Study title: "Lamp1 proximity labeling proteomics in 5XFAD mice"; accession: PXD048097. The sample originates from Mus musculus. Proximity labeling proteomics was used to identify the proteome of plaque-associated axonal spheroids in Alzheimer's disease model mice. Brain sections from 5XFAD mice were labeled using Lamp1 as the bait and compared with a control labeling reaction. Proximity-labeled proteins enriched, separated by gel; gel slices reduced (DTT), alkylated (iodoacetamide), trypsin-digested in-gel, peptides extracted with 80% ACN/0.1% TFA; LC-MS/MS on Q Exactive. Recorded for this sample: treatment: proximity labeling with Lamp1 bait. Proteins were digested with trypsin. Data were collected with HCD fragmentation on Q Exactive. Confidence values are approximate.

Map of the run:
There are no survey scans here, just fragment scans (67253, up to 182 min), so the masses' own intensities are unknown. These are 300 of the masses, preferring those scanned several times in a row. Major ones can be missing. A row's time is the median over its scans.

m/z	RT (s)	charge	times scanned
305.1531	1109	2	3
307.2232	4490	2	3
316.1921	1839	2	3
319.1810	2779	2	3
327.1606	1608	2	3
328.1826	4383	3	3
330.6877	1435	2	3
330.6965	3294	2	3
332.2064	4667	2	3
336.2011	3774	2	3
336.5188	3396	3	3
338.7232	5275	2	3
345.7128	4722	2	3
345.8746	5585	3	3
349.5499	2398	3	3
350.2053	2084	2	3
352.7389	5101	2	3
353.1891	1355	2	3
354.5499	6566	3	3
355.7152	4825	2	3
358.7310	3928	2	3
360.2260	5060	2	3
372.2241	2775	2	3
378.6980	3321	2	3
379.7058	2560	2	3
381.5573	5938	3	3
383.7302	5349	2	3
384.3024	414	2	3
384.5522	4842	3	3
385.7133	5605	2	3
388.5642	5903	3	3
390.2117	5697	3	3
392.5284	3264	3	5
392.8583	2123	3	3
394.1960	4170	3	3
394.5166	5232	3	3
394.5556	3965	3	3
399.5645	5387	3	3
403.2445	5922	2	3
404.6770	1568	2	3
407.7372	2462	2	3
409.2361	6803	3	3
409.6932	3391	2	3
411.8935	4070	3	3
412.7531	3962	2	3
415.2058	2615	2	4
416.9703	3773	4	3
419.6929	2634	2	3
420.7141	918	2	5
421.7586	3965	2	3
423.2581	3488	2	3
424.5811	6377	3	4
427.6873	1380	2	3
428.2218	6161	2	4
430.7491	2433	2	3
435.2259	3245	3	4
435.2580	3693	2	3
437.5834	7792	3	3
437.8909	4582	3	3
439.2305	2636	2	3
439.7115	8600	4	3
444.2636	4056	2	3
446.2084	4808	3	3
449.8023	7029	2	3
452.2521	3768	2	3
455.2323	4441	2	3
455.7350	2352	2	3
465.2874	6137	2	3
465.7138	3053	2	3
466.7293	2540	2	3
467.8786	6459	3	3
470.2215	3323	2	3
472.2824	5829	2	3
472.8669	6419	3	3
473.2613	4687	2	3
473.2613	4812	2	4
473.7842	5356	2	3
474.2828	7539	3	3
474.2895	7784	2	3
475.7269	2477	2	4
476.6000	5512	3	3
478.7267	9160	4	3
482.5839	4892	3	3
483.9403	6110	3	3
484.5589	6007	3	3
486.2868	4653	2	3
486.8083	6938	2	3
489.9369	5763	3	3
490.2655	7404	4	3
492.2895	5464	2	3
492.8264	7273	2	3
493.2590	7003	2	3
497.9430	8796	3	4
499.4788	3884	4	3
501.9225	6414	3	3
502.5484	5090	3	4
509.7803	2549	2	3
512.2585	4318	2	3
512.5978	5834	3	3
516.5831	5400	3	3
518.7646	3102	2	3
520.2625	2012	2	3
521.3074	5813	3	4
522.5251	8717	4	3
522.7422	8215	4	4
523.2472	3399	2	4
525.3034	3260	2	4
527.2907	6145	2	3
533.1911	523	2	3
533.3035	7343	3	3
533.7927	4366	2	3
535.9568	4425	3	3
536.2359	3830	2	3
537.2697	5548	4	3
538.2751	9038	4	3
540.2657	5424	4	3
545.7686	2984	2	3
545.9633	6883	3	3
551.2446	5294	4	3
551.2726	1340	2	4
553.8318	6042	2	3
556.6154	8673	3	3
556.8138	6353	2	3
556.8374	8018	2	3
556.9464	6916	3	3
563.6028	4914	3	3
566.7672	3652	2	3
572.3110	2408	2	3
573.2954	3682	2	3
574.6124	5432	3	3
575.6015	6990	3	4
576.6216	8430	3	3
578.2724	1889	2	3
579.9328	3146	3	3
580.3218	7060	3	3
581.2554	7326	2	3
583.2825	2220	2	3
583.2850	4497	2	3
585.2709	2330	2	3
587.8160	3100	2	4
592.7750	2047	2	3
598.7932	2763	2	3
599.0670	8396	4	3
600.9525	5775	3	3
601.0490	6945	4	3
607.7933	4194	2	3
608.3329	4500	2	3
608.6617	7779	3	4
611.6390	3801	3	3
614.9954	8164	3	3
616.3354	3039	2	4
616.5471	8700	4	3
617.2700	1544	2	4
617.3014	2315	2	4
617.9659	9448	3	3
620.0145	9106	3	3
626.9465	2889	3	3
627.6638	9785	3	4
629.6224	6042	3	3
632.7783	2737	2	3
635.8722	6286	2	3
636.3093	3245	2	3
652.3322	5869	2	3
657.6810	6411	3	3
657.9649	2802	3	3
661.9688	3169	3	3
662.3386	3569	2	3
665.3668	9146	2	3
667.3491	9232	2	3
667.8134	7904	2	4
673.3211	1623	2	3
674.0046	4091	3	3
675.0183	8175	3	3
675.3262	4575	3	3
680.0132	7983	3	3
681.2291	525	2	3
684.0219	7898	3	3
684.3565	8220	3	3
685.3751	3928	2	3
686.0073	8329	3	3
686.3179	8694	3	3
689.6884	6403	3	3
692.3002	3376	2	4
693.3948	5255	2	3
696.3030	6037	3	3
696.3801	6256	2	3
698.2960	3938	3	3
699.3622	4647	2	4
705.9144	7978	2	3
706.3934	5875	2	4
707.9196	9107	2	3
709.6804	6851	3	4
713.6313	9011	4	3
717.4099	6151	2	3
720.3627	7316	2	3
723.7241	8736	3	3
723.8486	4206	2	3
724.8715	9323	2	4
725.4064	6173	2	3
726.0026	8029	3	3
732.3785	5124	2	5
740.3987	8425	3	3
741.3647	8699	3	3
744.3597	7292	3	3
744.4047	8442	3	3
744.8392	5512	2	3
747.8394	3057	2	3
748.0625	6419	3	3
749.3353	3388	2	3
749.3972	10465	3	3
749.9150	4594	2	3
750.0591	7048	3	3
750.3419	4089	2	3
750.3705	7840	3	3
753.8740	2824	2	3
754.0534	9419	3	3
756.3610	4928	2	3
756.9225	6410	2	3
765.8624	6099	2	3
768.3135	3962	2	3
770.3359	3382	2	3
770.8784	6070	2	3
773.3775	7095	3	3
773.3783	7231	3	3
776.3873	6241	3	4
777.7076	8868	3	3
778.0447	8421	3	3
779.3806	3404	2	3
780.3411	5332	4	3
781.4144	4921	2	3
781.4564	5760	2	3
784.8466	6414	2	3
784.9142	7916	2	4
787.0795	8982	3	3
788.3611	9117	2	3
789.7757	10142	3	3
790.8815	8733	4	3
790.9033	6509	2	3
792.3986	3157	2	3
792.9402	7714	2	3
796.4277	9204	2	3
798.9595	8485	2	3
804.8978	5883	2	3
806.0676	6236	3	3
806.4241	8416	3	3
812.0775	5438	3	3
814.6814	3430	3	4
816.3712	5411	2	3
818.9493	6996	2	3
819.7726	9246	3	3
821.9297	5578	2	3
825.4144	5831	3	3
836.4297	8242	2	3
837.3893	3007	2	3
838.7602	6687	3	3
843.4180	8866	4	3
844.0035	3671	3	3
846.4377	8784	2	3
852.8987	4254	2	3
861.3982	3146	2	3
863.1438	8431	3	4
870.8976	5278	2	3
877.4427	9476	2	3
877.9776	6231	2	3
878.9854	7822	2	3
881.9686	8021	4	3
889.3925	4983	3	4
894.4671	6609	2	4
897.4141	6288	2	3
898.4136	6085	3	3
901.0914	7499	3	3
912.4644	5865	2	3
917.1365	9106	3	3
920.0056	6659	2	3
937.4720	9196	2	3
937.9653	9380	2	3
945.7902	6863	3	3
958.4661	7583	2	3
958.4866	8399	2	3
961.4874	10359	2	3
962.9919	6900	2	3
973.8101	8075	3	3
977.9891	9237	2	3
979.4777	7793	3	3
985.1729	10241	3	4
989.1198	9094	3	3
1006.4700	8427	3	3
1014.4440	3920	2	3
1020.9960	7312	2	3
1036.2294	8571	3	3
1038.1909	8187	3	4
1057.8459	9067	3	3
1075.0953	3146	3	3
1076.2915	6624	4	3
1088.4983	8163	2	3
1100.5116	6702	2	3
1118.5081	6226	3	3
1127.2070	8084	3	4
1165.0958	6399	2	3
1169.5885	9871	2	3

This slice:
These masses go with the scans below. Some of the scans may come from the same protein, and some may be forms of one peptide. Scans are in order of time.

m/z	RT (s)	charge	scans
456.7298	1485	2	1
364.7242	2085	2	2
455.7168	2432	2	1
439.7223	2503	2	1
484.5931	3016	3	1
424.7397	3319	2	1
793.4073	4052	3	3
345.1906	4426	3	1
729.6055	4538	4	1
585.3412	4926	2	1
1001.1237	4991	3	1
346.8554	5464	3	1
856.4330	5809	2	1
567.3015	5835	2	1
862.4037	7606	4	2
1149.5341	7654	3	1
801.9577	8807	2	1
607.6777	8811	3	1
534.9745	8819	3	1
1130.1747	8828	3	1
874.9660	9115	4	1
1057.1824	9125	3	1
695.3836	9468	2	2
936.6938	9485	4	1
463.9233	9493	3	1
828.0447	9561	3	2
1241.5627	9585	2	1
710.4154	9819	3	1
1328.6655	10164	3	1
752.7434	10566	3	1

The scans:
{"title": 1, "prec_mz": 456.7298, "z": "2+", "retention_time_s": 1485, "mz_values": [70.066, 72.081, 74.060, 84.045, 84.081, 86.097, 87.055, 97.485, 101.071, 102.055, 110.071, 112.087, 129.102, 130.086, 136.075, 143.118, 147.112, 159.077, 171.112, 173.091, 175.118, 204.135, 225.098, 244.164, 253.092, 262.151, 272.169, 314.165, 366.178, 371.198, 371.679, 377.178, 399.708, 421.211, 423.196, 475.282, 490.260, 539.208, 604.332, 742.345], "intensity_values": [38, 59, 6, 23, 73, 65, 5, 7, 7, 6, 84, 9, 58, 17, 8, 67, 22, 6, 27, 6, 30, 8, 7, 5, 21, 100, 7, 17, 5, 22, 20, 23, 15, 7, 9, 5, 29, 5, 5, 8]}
Candidate peptides:
  AVDHIN[Deamidated]SR (0.99)
Source protein: Gamma-enolase (Eno2, P17183)
Interpreted peaks:
72.081,Imm-V
86.097,Imm-L/I
110.071,Imm-H
112.087,Imm-R-NH3
143.118,a2
171.112,b2
175.118,y1
225.098,internal DH-CO
253.092,internal DH
262.151,y2
314.165,y5++
366.178,internal DHI
371.679,y6++
377.178,y3
421.211,y7++
423.196,b4
490.260,y4
742.345,y6

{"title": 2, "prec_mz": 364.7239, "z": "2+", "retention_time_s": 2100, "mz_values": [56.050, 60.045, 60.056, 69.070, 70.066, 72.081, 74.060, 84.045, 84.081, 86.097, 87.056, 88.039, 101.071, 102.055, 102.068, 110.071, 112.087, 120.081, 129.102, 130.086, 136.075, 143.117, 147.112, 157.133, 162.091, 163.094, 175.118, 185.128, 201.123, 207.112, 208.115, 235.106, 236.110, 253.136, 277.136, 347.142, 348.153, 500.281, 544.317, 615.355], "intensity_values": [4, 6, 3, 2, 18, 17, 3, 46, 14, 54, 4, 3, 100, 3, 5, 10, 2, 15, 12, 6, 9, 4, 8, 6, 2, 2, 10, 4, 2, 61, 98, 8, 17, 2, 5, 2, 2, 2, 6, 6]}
Candidate peptides:
  LAGAQLR (0.60)
Interpreted peaks:
84.045,Imm-Q-NH3
86.097,Imm-L/I
101.071,Imm-Q
112.087,Imm-R-NH3
157.133,a2
175.118,y1
185.128,b2
544.317,y5
615.355,y6

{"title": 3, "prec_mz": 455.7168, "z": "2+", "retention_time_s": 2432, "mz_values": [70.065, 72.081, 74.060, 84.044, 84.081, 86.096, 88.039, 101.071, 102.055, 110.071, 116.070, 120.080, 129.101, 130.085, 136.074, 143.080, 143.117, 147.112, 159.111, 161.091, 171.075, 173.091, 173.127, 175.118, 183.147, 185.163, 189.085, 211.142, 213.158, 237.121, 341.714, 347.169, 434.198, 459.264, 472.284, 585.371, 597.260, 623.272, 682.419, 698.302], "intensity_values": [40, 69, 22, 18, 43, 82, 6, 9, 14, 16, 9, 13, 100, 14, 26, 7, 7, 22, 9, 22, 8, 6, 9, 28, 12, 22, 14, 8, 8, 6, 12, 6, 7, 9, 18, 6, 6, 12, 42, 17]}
Candidate peptides:
  TSVSGNW[Dioxidation]K (0.40)
Source protein: Synapsin-1 (Syn1, O88935), if the peptide is right
Interpreted peaks:
72.081,Imm-V
74.060,a1
84.081,Imm-K-NH3
129.101,y1-H2O
130.085,y1-NH3
147.112,y1
161.091,a2
171.075,b2-H2O
189.085,b2
347.169,y2-H2O
623.272,y5

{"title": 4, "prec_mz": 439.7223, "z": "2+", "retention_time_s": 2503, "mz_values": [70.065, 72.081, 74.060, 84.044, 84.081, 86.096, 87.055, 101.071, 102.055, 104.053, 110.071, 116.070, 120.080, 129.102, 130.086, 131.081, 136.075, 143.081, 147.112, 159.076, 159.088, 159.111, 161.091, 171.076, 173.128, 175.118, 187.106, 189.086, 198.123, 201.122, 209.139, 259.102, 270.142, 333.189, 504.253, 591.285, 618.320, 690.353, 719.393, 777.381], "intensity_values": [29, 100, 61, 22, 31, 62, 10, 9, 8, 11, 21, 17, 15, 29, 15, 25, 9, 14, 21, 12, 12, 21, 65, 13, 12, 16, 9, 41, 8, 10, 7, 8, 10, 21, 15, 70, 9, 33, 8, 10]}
Candidate peptides:
  TSVSGNWK (0.99)
Source protein: Synapsin-1 (Syn1, O88935)
Interpreted peaks:
72.081,Imm-V
74.060,a1
84.081,Imm-K-NH3
87.055,Imm-N
129.102,y1-H2O
130.086,y1-NH3
147.112,y1
159.088,Imm-W
159.111,internal SV-CO
161.091,a2
171.076,b2-H2O
187.106,internal SV
189.086,b2
259.102,internal SGN
270.142,b3-H2O
333.189,y2
504.253,y4
591.285,y5
690.353,y6
777.381,y7

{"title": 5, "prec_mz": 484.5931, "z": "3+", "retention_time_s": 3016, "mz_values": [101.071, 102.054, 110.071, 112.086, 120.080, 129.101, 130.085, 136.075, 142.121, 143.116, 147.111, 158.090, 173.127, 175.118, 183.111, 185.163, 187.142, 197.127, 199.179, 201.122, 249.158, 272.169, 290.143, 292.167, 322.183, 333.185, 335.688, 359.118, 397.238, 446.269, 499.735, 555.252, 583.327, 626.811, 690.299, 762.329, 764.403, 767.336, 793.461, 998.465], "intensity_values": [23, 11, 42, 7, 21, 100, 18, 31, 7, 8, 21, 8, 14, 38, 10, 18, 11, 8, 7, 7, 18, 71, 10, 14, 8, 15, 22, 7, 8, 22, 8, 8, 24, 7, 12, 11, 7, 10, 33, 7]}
Candidate peptides:
  AKDDQTPLHISAR (0.99)
Source protein: 480-kDa ankyrinG (Ank3, W6PPR4)
Interpreted peaks:
101.071,Imm-Q
110.071,Imm-H
112.086,Imm-R-NH3
158.090,y1-NH3
175.118,y1
183.111,b2-NH3
292.167,y5++
333.185,y3
359.118,internal DDQ
397.238,y7++
446.269,y4
583.327,y5
626.811,y11++
793.461,y7

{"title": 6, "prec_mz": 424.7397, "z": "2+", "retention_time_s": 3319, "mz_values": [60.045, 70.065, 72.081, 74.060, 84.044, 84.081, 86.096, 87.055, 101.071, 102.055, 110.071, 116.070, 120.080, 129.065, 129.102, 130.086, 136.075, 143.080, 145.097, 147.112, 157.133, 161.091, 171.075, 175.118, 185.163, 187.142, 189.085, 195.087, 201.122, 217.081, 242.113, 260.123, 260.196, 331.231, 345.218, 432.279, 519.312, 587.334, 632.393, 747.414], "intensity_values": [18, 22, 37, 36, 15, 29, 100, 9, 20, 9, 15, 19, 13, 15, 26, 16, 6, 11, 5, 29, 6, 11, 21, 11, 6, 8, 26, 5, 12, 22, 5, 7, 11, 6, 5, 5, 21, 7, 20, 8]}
Candidate peptides:
  TDISTALK (0.98)
Source protein: Neurofilament medium polypeptide (Nefm, P08553)
Interpreted peaks:
60.045,Imm-S
74.060,a1
84.081,Imm-K-NH3
86.096,Imm-L/I
129.102,y1-H2O
130.086,y1-NH3
147.112,y1
189.085,a2
201.122,internal IS
217.081,b2
242.113,internal STA-H2O
260.123,internal STA
260.196,y2
331.231,y3
432.279,y4
519.312,y5
632.393,y6
747.414,y7

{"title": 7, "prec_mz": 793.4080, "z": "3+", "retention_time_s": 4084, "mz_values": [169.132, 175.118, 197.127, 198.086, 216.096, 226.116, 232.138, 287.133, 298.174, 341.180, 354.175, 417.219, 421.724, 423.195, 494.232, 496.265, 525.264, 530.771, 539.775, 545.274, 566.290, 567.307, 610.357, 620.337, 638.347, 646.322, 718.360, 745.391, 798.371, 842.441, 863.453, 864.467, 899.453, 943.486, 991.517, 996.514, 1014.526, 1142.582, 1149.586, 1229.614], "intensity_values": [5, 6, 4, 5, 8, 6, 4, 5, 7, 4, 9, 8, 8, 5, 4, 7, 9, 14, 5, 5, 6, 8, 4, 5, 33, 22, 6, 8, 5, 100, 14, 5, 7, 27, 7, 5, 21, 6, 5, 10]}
Candidate peptides:
  LPSPTAAPQQSASQATPVTQGQGR (0.99)
Source protein: Synapsin-1 (Syn1, O88935)
Interpreted peaks:
169.132,internal PV-CO
175.118,y1
197.127,internal PV
198.086,internal QS-H2O
216.096,internal QS
226.116,internal PQ
232.138,y2
287.133,internal QSA
298.174,b3
341.180,internal PTAA
354.175,internal PQQ
417.219,y4
421.724,y8++
525.264,internal PSPTAA
545.274,y5
566.290,internal PTAAPQ
567.307,b6
620.337,b7-H2O
638.347,b7
646.322,y6
745.391,y7
842.441,y8
863.453,b9
943.486,y9
991.517,b10
996.514,y10-H2O
1014.526,y10
1142.582,y11
1149.586,b12
1229.614,y12

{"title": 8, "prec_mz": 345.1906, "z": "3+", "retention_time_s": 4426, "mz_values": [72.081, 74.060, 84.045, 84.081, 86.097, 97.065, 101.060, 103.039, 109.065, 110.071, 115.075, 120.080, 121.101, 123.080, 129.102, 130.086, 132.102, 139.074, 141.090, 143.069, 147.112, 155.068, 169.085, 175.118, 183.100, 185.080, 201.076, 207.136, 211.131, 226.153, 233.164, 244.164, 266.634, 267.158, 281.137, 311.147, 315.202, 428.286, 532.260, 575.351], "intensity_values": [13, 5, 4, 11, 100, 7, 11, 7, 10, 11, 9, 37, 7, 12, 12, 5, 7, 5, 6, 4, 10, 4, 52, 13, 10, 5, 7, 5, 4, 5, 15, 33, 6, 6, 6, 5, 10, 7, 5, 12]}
Candidate peptides:
  KPLYHYGR (0.85)
Source protein: Misshapen-like kinase 1 (Mink1, Q9JM52)
Interpreted peaks:
84.081,Imm-K-NH3
86.097,Imm-L/I
110.071,Imm-H
175.118,y1
226.153,b2
266.634,y4++
532.260,y4

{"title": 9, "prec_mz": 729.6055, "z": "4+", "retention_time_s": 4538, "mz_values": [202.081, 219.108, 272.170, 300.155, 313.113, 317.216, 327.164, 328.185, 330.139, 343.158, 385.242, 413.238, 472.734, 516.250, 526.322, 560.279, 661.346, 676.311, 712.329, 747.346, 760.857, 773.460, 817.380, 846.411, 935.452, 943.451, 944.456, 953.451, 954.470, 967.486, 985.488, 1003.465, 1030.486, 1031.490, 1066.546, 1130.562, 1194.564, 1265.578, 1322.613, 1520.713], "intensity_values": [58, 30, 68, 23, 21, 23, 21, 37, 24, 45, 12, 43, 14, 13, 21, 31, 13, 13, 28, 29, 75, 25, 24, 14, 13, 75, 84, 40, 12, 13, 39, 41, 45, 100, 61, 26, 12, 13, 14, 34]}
Candidate peptides:
  SNQPSSAVHSSTVIPTGAYGQVAHSM[Oxidation]ASK (0.90)
Source protein: Protein TANC2 (Tanc2, A2A690)
Interpreted peaks:
202.081,b2
313.113,b3-NH3
327.164,internal PTGA
330.139,b3
343.158,internal PSSA
516.250,y10++
676.311,y6
712.329,y14++
747.346,y7
760.857,y15++
817.380,b17-NH3++
846.411,y8
943.451,y28+++
967.486,y10-CH4SO
1031.490,y10
1130.562,y11-CH4SO
1194.564,y11
1265.578,y12
1322.613,y13
1520.713,y15

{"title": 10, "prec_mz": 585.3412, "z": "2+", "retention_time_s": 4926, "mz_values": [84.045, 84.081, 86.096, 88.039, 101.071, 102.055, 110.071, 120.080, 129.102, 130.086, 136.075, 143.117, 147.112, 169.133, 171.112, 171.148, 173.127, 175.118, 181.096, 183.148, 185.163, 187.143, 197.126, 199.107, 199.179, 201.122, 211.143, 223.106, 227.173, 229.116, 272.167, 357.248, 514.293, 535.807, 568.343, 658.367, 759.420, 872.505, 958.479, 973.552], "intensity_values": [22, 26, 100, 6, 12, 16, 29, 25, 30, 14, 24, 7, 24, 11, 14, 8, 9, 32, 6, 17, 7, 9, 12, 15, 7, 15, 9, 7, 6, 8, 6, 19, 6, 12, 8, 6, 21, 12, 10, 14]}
Candidate peptides:
  VPTITEATPIK (0.99)
Source protein: 480-kDa ankyrinG (Ank3, W6PPR4)
Interpreted peaks:
84.045,Imm-E-H2O
84.081,Imm-K-NH3
86.096,Imm-L/I
102.055,Imm-E
129.102,y1-H2O
130.086,y1-NH3
147.112,y1
169.133,a2
197.126,b2
357.248,y3
535.807,y10++
658.367,y6
759.420,y7
872.505,y8
973.552,y9

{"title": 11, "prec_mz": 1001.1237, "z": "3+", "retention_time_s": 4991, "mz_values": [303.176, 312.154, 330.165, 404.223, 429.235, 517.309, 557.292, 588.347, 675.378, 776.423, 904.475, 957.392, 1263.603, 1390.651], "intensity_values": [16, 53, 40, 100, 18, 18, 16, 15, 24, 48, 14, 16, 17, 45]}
Candidate peptides:
  VTEVQPSDQYSM[Oxidation]EVQDENQTSAITQR via the M+2 peak (0.85)
Source protein: Protein TANC2 (Tanc2, A2A690)
Interpreted peaks:
303.176,y2
312.154,b3-H2O
330.165,b3
404.223,y3
429.235,b4
517.309,y4
557.292,b5
588.347,y5
675.378,y6
776.423,y7
904.475,y8
1390.651,y12

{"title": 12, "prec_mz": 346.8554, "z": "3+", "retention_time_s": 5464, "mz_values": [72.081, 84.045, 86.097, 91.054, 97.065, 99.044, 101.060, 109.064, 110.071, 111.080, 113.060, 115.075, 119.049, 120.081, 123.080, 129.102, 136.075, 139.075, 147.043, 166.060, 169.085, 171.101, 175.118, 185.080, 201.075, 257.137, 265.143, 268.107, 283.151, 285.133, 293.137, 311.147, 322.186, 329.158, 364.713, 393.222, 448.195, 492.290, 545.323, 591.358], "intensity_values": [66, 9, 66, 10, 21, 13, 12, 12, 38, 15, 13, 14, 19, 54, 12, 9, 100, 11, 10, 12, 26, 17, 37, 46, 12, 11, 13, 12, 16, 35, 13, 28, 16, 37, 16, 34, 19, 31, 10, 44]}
Candidate peptides:
  YFHVVAFR (0.99)
Source protein: PiggyBac transposable element-derived protein 5 (Pgbd5, D3YZI9)
Interpreted peaks:
72.081,Imm-V
110.071,Imm-H
120.081,Imm-F
136.075,Imm-Y
175.118,y1
257.137,internal FH-CO
285.133,internal FH
322.186,y2
364.713,y6++
393.222,y3
448.195,b3
492.290,y4
591.358,y5

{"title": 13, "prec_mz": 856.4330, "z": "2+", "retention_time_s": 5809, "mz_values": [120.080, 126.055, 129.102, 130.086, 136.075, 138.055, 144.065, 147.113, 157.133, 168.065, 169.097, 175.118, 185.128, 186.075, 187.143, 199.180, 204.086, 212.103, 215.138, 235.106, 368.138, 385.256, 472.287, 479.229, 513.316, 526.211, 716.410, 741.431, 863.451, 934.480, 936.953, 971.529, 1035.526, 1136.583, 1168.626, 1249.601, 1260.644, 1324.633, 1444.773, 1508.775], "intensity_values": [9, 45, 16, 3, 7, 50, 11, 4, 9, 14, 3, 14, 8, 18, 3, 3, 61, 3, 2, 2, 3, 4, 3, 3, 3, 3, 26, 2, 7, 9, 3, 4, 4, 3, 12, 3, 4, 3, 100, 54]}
Candidate peptides:
  ALSTTTAM[Oxidation]PFSPLR and O-linked sugar of composition HexNAc1 (+203.079 Da), position not fixed by the fragments (0.90)
Source protein: 480-kDa ankyrinG (Ank3, W6PPR4)
Interpreted peaks:
120.080,Imm-F
138.055,HexNAc fragment oxonium
144.065,HexNAc fragment oxonium
157.133,a2
168.065,HexNAc-2H2O oxonium
175.118,y1
185.128,b2
186.075,HexNAc-H2O oxonium
204.086,HexNAc oxonium
235.106,internal FS
385.256,y3
472.287,y4
716.410,y6
863.451,y7
934.480,y8
971.529,y9-CH4SO
1035.526,y9
1136.583,y10
1508.775,Y0

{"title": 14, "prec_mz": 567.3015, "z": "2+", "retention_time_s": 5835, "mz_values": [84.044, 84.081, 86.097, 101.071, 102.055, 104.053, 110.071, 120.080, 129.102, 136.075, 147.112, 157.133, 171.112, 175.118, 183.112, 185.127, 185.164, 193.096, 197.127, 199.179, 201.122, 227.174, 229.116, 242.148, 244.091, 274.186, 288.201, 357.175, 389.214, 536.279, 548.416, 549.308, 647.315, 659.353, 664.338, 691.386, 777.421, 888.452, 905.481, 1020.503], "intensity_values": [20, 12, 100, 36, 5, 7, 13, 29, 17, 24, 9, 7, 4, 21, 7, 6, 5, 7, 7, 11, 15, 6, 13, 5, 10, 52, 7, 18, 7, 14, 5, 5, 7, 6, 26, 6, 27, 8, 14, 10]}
Candidate peptides:
  LDQLQFDVR (0.99)
Source protein: Misshapen-like kinase 1 (Mink1, Q9JM52)
Interpreted peaks:
84.044,Imm-Q-NH3
86.097,Imm-L/I
101.071,Imm-Q
120.080,Imm-F
175.118,y1
201.122,a2
229.116,b2
242.148,internal QL
244.091,internal DQ
274.186,y2
357.175,b3
389.214,y3
536.279,y4
647.315,y5-NH3
664.338,y5
777.421,y6
888.452,y7-NH3
905.481,y7
1020.503,y8

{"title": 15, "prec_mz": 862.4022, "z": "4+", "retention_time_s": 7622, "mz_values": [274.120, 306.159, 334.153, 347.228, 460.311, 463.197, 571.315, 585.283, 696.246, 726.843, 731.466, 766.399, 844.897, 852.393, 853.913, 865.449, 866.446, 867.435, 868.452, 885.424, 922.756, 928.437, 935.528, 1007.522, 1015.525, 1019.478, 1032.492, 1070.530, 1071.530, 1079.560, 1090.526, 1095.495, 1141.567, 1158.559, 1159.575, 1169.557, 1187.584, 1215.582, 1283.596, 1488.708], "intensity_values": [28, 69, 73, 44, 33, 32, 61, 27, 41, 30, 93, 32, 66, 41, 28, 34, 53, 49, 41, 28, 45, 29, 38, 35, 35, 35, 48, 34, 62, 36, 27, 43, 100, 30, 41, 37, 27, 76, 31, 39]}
Candidate peptides:
  KEAESC[Trioxidation]DC[Carbamidomethyl]LQGFQLTHSLGGGTGSGM[Oxidation]GTLLISK (0.30)
Source protein: Tubulin beta-5 chain (Tubb5, P99024) (or a close relative), if the peptide is right
Interpreted peaks:
347.228,y3
460.311,y4
696.246,b6
731.466,y7
935.528,y9
1007.522,y21-NH3++
1079.560,y11

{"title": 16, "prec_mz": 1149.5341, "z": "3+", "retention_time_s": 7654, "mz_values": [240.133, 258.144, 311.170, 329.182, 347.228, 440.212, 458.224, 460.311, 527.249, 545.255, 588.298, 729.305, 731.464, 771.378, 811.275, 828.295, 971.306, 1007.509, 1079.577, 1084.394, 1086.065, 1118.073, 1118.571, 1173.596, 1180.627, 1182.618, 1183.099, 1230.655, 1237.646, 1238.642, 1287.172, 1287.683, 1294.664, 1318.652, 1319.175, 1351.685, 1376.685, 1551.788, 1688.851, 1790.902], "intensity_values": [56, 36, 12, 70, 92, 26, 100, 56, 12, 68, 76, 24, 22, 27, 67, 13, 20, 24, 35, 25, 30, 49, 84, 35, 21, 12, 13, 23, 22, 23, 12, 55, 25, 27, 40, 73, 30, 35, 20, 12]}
Candidate peptides:
  KEAESC[Trioxidation]DC[Carbamidomethyl]LQGFQLTHSLGGGTGSGM[Oxidation]GTLLISK (0.70)
  EKAESC[Trioxidation]DC[Carbamidomethyl]LQGFQLTHSLGGGTGSGM[Oxidation]GTLLISK (0.15)
Source protein: Tubulin beta-5 chain (Tubb5, P99024) (or a close relative), if the peptide is right
Interpreted peaks (top candidate):
240.133,b2-H2O
258.144,b2
311.170,b3-H2O
329.182,b3
347.228,y3
440.212,b4-H2O
458.224,b4
460.311,y4
527.249,b5-H2O
545.255,b5
731.464,y7
811.275,b7
971.306,b8
1007.509,y21-NH3++
1079.577,y11
1084.394,b9
1118.073,y23++
1118.571,y23++ iso1
1173.596,y24-NH3++
1180.627,y12
1237.646,y13
1238.642,y25++
1287.683,y15-CH4SO
1294.664,y14
1318.652,y26++
1351.685,y15
1551.788,y17
1688.851,y18

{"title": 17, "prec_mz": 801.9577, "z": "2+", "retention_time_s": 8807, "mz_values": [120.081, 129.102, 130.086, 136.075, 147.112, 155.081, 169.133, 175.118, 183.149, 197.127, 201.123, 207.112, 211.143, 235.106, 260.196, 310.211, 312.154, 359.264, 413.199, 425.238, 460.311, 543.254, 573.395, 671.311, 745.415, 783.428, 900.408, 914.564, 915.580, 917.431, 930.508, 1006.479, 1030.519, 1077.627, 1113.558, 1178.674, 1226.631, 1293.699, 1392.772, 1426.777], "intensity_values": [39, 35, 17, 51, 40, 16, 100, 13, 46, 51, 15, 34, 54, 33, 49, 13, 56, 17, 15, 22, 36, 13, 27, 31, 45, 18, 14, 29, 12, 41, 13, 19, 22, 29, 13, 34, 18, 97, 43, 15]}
Candidate peptides:
  IPVDTYNNILTVLK (0.99)
Source protein: Vacuolar protein sorting-associated protein 35 (Vps35, Q9EQH3)
Interpreted peaks:
129.102,y1-H2O
130.086,y1-NH3
136.075,Imm-Y
147.112,y1
169.133,internal PV-CO
183.149,a2
197.127,internal PV
201.123,internal TV
211.143,b2
260.196,y2
310.211,b3
312.154,internal PVD
359.264,y3
413.199,internal PVDT
425.238,b4
460.311,y4
573.395,y5
745.415,y13++
900.408,b8-NH3
914.564,y8
917.431,b8
1030.519,b9
1077.627,y9
1178.674,y10
1226.631,b11-H2O
1293.699,y11
1392.772,y12

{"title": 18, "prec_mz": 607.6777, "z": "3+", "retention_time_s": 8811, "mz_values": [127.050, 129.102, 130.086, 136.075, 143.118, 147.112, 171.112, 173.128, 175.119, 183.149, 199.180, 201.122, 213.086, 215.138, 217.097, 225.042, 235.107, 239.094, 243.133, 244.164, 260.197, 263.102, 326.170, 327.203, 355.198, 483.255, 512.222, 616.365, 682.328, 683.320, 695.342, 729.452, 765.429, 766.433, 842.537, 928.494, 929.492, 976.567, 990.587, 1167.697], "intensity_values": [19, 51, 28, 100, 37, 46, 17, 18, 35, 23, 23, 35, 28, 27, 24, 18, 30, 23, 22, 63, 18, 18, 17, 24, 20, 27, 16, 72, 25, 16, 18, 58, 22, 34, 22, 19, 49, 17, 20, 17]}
Candidate peptides:
  GNPSGIQPDLLISLTAPK (0.90)
Source protein: NAD(P)H-hydrate epimerase (Naxe, Q8K4Z3)
Interpreted peaks:
129.102,y1-H2O
130.086,y1-NH3
147.112,y1
244.164,y2
326.170,internal PDL
355.198,internal PSGI
483.255,internal PSGIQ
616.365,y6
729.452,y7
842.537,y8
1167.697,y11

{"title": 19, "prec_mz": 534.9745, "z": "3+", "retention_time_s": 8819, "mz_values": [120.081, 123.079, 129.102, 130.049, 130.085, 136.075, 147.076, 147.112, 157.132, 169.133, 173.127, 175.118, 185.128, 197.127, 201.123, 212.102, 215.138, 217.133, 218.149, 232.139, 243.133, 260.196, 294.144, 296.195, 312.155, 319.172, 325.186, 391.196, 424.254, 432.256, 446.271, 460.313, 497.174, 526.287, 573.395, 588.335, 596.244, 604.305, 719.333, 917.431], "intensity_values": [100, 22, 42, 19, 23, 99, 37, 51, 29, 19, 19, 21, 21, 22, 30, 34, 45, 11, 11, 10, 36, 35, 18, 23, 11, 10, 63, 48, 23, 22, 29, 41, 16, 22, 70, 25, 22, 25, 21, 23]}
The same neutral mass as scan 17, at another charge and at about the same time. Recurring here: that scan's b8, y1, y2, y4 and y5.
Candidate peptides:
  IPVDTYNNILTVLK (0.90)
Source protein: Vacuolar protein sorting-associated protein 35 (Vps35, Q9EQH3)
Interpreted peaks:
129.102,y1-H2O
130.085,y1-NH3
136.075,Imm-Y
147.112,y1
260.196,y2
312.155,internal PVD
460.313,y4
526.287,b5
573.395,y5
917.431,b8

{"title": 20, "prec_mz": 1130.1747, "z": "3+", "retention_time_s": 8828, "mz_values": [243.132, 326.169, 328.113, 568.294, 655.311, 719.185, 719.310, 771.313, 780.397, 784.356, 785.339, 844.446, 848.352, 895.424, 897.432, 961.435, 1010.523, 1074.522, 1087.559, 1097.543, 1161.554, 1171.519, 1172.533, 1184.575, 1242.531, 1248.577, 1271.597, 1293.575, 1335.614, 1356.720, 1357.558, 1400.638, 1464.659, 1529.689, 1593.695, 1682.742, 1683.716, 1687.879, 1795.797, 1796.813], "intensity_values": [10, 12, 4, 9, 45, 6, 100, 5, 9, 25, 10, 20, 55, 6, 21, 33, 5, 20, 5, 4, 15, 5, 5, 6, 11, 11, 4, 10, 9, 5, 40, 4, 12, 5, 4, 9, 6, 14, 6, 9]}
Candidate peptides:
  KTQQFFDEM[Oxidation]ADPDLLEESSSLLEPNEM[Oxidation]GR (0.99)
Source protein: a variant or close relative of V-type proton ATPase 116 kDa subunit a 1 (Atp6v0a1, Q9Z1G4)
Interpreted peaks:
243.132,internal LE
326.169,internal PDL
328.113,internal DPD
568.294,internal PDLLE
655.311,y6-CH4SO
719.310,y6
780.397,b6
784.356,y7-CH4SO
785.339,b13++
848.352,y7
895.424,b7
897.432,y8-CH4SO
961.435,y8
1010.523,y9-CH4SO
1074.522,y9
1161.554,y10
1171.519,b9
1242.531,b10
1248.577,y11
1293.575,b11-CH4SO
1335.614,y12
1357.558,b11
1464.659,y13
1529.689,y14-CH4SO
1593.695,y14
1682.742,b14
1795.797,b15
1796.813,b15 iso1

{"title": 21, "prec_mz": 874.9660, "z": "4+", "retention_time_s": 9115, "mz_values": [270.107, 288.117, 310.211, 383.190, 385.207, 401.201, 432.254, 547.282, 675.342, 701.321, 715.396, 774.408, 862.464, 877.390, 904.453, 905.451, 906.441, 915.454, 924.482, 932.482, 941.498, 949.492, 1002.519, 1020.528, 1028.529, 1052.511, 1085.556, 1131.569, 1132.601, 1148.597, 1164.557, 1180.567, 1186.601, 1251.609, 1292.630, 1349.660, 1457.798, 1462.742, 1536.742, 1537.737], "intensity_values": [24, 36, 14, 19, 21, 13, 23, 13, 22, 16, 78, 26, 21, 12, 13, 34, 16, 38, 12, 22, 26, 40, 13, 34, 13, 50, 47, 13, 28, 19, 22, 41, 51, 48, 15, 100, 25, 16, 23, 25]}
Candidate peptides:
  IKQESNQIGPEGGILSSTTVPLVQASFPEGALTK (0.60)
Source protein: 480-kDa ankyrinG (Ank3, W6PPR4), if the peptide is right
Interpreted peaks:
310.211,internal VPL
715.396,y7
774.408,b15-NH3++
862.464,y8
924.482,b8-NH3
932.482,y9-NH3
941.498,b8
949.492,y9
1002.519,y10-H2O
1020.528,y10
1131.569,y11-NH3
1148.597,y11
1457.798,y14
Probably mixed in: EASIYTGITLSEYFR, 2+, precursor 875.44. Ions: b3 288.117, b4 401.201, y5 701.321, y7 915.454, y9 1085.556, y10 1186.601, y11 1349.660

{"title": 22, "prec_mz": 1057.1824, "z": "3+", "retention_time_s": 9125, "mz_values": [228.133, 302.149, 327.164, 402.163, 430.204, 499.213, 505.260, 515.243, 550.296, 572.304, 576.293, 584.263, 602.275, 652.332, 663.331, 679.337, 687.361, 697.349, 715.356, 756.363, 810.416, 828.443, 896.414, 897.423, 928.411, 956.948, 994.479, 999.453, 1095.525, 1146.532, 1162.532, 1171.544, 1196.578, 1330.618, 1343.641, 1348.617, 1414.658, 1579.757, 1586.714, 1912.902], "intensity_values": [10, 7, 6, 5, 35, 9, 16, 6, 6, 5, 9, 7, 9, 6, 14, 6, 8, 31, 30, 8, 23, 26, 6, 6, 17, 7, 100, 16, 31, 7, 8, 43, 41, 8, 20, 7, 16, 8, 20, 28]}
Candidate peptides:
  LGGSAESLIPGFQPTQGDAFTTPSFSAGTAEK (0.99)
Source protein: AP2-associated protein kinase 1 (Aak1, Q3UHJ0)
Interpreted peaks:
228.133,b3
302.149,internal PGF
327.164,internal QPT
402.163,internal TQGD
430.204,internal PGFQ
499.213,internal PTQGD
505.260,y5
515.243,b6
576.293,y6
584.263,b7-H2O
602.275,b7
663.331,y7
687.361,a8
697.349,b8-H2O
715.356,b8
828.443,b9
897.423,y9
956.948,y19++
994.479,y10
1095.525,y11
1162.532,y23-H2O++
1171.544,y23++
1196.578,y12
1343.641,y13
1586.714,y16
1912.902,y19

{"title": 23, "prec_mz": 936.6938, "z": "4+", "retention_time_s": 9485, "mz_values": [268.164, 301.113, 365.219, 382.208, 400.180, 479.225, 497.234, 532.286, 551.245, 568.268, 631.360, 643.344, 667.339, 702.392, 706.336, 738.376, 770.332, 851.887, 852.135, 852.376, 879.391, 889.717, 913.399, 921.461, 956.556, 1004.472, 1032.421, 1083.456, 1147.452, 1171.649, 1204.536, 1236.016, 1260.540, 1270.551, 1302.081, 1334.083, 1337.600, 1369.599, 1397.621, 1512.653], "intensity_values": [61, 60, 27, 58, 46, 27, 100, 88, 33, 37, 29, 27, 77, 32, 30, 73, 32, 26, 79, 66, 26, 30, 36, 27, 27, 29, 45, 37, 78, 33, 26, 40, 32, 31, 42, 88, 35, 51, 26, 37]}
Candidate peptides:
  ILIPGINDAVAPVTDEEHALYDHIDFDM[Oxidation]EEFAK (0.90)
Source protein: Cytosolic non-specific dipeptidase (Cndp2, Q9D1A2)
Interpreted peaks:
268.164,internal IPG
301.113,internal NDA
365.219,y3
382.208,internal PGIN
400.180,internal GIND
497.234,internal PGIND
568.268,internal PGINDA
706.336,y6-CH4SO
770.332,y6
851.887,y30++++
852.135,y30++++ iso1
889.717,y22+++
913.399,y23+++
1032.421,y8
1083.456,y9-CH4SO
1147.452,y9
1236.016,y20++
1260.540,y10
1302.081,y22-CH4SO++
1334.083,y22++
1337.600,y23-CH4SO++
1369.599,y23++
1397.621,y11
1512.653,y12

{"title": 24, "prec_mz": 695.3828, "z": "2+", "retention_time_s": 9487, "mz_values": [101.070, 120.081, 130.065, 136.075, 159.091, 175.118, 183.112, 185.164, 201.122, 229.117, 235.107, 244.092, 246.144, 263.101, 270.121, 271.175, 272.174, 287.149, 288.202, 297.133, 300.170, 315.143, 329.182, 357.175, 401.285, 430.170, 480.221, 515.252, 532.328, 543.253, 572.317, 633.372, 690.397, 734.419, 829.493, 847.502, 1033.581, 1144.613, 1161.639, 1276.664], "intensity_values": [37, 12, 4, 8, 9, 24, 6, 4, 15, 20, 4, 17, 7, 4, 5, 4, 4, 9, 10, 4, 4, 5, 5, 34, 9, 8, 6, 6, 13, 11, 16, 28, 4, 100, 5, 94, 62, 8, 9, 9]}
Candidate peptides:
  LDQWLTTMLLR (0.99)
Source protein: Beta-soluble NSF attachment protein (Napb, P28663) (or a close relative)
Interpreted peaks:
101.070,Imm-Q
159.091,Imm-W
175.118,y1
201.122,a2
229.117,b2
244.092,internal DQ
271.175,y2-NH3
272.174,internal WL-CO
287.149,internal QW-CO
288.202,y2
300.170,internal WL
315.143,internal QW
329.182,a3
357.175,b3
401.285,y3
430.170,internal DQW
532.328,y4
543.253,b4
572.317,y9-H2O++
633.372,y5
734.419,y6
829.493,y7-H2O
847.502,y7
1033.581,y8
1144.613,y9-NH3
1161.639,y9
1276.664,y10

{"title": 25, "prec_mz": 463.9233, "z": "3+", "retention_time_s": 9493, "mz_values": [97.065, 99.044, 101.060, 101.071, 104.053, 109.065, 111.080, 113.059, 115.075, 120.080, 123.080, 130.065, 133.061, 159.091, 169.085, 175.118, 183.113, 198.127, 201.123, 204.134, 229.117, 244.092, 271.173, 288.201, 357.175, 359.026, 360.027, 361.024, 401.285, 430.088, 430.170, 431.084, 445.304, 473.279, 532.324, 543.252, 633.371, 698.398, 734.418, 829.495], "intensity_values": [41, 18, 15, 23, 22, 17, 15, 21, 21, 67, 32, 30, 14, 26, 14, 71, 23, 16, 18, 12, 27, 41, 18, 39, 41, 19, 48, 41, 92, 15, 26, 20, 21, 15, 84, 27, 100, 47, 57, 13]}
Same neutral mass as scan 24, in a different charge state and at about the same time. Shared peaks include scan 24's b3, b4, y1, y2, y3, y4, y5 and y6.
Candidate peptides:
  LDQWLTTMLLR (0.99)
Source protein: Beta-soluble NSF attachment protein (Napb, P28663) (or a close relative)
Interpreted peaks:
101.071,Imm-Q
104.053,Imm-M
159.091,Imm-W
175.118,y1
201.123,a2
229.117,b2
244.092,internal DQ
271.173,y2-NH3
288.201,y2
357.175,b3
401.285,y3
430.170,internal DQW
532.324,y4
543.252,b4
633.371,y5
734.418,y6
829.495,y7-H2O

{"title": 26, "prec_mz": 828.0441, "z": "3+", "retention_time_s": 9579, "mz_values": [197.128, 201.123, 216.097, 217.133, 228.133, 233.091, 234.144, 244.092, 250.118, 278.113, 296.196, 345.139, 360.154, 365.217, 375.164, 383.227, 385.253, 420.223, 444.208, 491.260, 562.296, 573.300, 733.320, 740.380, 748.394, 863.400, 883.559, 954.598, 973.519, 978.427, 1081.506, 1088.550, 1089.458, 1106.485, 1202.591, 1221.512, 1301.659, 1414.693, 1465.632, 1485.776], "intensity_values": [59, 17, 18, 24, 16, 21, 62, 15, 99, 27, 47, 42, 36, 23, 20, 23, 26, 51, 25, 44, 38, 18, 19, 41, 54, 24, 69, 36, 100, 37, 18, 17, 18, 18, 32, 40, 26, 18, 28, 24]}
Candidate peptides:
  NYPVVSIEDPFDQDDWAAWSK (0.99)
Source protein: Gamma-enolase (Eno2, P17183)
Interpreted peaks:
234.144,y2
250.118,a2
278.113,b2
296.196,internal PVV
360.154,internal DPF
375.164,b3
383.227,internal PVVS
420.223,y3
491.260,y4
562.296,y5
573.300,b5
733.320,y12++
863.400,y7
978.427,y8
1089.458,y9-NH3
1106.485,y9
1221.512,y10
1465.632,y12

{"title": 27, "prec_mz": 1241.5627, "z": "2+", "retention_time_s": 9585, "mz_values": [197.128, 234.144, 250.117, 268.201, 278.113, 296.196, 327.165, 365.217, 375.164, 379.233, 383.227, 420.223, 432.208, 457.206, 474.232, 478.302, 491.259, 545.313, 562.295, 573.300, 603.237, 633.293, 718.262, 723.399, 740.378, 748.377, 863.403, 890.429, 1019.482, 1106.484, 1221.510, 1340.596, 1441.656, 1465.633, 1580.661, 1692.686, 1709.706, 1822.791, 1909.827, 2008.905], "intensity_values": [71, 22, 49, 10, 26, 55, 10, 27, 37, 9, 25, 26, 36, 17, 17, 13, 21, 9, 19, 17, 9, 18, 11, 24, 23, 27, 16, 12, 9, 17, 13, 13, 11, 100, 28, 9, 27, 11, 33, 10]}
Same neutral mass as scan 26, at another charge and at about the same time. Shared peaks include scan 26's y2, y3, y4, y5, y7, y9, y10 and y12.
Candidate peptides:
  NYPVVSIEDPFDQDDWAAWSK (0.99)
Source protein: Gamma-enolase (Eno2, P17183)
Interpreted peaks:
197.128,internal PV
234.144,y2
250.117,a2
278.113,b2
296.196,internal PVV
375.164,b3
383.227,internal PVVS
420.223,y3
457.206,b4-NH3
474.232,b4
491.259,y4
562.295,y5
573.300,b5
603.237,internal PFDQD
718.262,internal PFDQDD
748.377,y6
863.403,y7
1106.484,y9
1221.510,y10
1465.633,y12
1580.661,y13
1692.686,y14-NH3
1709.706,y14
1822.791,y15
1909.827,y16
2008.905,y17

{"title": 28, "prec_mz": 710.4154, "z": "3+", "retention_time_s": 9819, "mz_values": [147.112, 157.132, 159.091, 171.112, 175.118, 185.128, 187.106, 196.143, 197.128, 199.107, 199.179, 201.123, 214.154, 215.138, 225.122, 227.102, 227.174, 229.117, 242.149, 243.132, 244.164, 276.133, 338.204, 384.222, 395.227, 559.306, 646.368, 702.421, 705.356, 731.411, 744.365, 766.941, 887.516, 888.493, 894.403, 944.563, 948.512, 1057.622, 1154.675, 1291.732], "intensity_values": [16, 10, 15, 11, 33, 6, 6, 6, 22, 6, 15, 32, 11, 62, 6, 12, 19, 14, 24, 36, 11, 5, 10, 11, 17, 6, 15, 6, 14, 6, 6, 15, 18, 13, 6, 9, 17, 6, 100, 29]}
Candidate peptides:
  ELLGAIAAVHPEIISVLLDR (0.90)
Source protein: Ectopic P granules protein 5 homolog (Epg5, Q80TA9)
Interpreted peaks:
157.132,internal AI-CO
171.112,internal LG
175.118,y1
185.128,internal AI
187.106,internal SV
199.107,internal PE-CO
199.179,internal LL-CO
201.123,internal IS
215.138,a2
225.122,b2-H2O
227.102,internal PE
227.174,internal LL
229.117,internal LD
242.149,internal LGA
243.132,b2
338.204,b3-H2O
395.227,b4-H2O
646.368,y11++
766.941,y14++
887.516,y17++
1057.622,y9
1154.675,y10
1291.732,y11

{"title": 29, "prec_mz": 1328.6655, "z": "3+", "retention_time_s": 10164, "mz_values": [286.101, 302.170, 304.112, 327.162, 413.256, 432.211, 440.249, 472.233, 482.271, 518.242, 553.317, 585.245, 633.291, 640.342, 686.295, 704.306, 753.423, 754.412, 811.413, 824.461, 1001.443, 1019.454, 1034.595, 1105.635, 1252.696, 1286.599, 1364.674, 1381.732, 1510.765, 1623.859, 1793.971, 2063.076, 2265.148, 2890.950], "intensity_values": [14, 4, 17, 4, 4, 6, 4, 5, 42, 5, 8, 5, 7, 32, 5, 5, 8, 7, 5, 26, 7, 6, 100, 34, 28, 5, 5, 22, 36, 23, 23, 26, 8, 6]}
Candidate peptides:
  TDSLTGEDSLLDC[Carbamidomethyl]SLLSNPTAGLLEEFAPIALSAPTHK (0.90)
Source protein: AP2-associated protein kinase 1 (Aak1, Q3UHJ0)
Interpreted peaks:
286.101,b3-H2O
302.170,internal SLT
304.112,b3
327.162,internal PTAG
440.249,internal PTAGL
482.271,y4
518.242,b5
553.317,y5
640.342,y6
686.295,b7-H2O
704.306,b7
753.423,y7
824.461,y8
1001.443,b10-H2O
1019.454,b10
1034.595,y10
1105.635,y11
1252.696,y12
1381.732,y13
1510.765,y14
1623.859,y15
1793.971,y17

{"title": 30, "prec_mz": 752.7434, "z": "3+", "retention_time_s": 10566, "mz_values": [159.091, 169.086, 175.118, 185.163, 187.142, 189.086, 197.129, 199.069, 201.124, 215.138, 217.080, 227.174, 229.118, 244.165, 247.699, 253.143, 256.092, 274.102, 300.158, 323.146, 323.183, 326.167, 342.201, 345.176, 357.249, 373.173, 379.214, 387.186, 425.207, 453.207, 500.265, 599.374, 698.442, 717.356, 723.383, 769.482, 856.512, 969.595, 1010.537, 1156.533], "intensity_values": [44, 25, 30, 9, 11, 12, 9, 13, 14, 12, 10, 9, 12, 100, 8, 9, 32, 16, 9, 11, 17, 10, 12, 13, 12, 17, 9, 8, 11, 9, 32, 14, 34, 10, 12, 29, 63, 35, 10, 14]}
Candidate peptides:
  DTGVSNAWLETLLSAVELLPK (0.99)
Source protein: Serine/threonine-protein phosphatase 4 regulatory subunit 4 (Ppp4r4, Q8C0Y0)
Interpreted peaks:
159.091,Imm-W
187.142,internal TL-CO
189.086,a2
197.129,internal TL-H2O
199.069,b2-H2O
201.124,internal LS
215.138,internal TL
217.080,b2
227.174,internal LL
229.118,internal VE
244.165,y2
256.092,b3-H2O
274.102,b3
342.201,internal VEL
345.176,a4
357.249,y3
373.173,b4
387.186,internal SAVE
599.374,y5
698.442,y6
769.482,y7
856.512,y8
969.595,y9
1156.533,b11-H2O

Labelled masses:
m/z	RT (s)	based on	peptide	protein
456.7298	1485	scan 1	AVDHIN[Deamidated]SR	Eno2
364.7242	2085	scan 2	LAGAQLR (uncertain)	-
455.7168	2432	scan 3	TSVSGNW[Dioxidation]K (only a guess)	Syn1, if the peptide is right
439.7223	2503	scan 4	TSVSGNWK	Syn1
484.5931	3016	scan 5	AKDDQTPLHISAR	Ank3
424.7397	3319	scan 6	TDISTALK	Nefm
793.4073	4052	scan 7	LPSPTAAPQQSASQATPVTQGQGR	Syn1
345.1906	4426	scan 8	KPLYHYGR	Mink1
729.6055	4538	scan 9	SNQPSSAVHSSTVIPTGAYGQVAHSM[Oxidation]ASK	Tanc2
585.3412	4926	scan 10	VPTITEATPIK	Ank3
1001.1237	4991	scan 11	VTEVQPSDQYSM[Oxidation]EVQDENQTSAITQR via the M+2 peak	Tanc2
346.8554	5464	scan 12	YFHVVAFR	Pgbd5
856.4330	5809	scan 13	ALSTTTAM[Oxidation]PFSPLR plus O-linked sugar of composition HexNAc1 (+203.079 Da), site not determined	Ank3
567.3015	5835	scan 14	LDQLQFDVR	Mink1
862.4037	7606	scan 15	KEAESC[Trioxidation]DC[Carbamidomethyl]LQGFQLTHSLGGGTGSGM[Oxidation]GTLLISK (only a guess)	Tubb5 (or a close relative), if the peptide is right
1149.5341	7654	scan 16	KEAESC[Trioxidation]DC[Carbamidomethyl]LQGFQLTHSLGGGTGSGM[Oxidation]GTLLISK (uncertain)	Tubb5 (or a close relative), if the peptide is right
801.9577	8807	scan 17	IPVDTYNNILTVLK	Vps35
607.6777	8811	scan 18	GNPSGIQPDLLISLTAPK	Naxe
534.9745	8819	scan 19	IPVDTYNNILTVLK	Vps35
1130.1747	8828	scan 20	KTQQFFDEM[Oxidation]ADPDLLEESSSLLEPNEM[Oxidation]GR	a variant or close relative of Atp6v0a1
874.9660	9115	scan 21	IKQESNQIGPEGGILSSTTVPLVQASFPEGALTK (uncertain)	Ank3, if the peptide is right
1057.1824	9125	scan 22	LGGSAESLIPGFQPTQGDAFTTPSFSAGTAEK	Aak1
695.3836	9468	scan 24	LDQWLTTMLLR	Napb (or a close relative)
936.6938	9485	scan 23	ILIPGINDAVAPVTDEEHALYDHIDFDM[Oxidation]EEFAK	Cndp2
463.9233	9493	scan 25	LDQWLTTMLLR	Napb (or a close relative)
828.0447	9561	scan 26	NYPVVSIEDPFDQDDWAAWSK	Eno2
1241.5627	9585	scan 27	NYPVVSIEDPFDQDDWAAWSK	Eno2
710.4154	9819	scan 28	ELLGAIAAVHPEIISVLLDR	Epg5
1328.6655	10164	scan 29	TDSLTGEDSLLDC[Carbamidomethyl]SLLSNPTAGLLEEFAPIALSAPTHK	Aak1
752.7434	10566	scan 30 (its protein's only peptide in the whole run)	DTGVSNAWLETLLSAVELLPK	Ppp4r4 (rests on one peptide)

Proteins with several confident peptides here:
- Scans 1, 26 and 27: 2 peptides of Gamma-enolase (Eno2, P17183). These scans cover residues 65-72 and 286-306 of its 434 residues.
- Scans 4 and 7: 2 peptides of Synapsin-1 (Syn1, O88935). These scans cover residues 329-336 and 508-531 of its 706 residues. Scan 3 may belong here too.
- Scans 5, 10 and 13: 3 peptides of 480-kDa ankyrinG (Ank3, W6PPR4). These scans cover residues 496-508, 1601-1611 and 1765-1778 of its 4332 residues. Scan 21 may belong here too.
- Scans 8 and 14: 2 peptides of Misshapen-like kinase 1 (Mink1, Q9JM52). These scans cover residues 504-511 and 958-966 of its 1308 residues.
- Scans 9 and 11: 2 peptides of Protein TANC2 (Tanc2, A2A690). These scans cover residues 102-127 and 1619-1647 of its 1994 residues.
- Scans 22 and 29: 2 peptides of AP2-associated protein kinase 1 (Aak1, Q3UHJ0). These scans cover residues 726-757 and 854-891 of its 959 residues.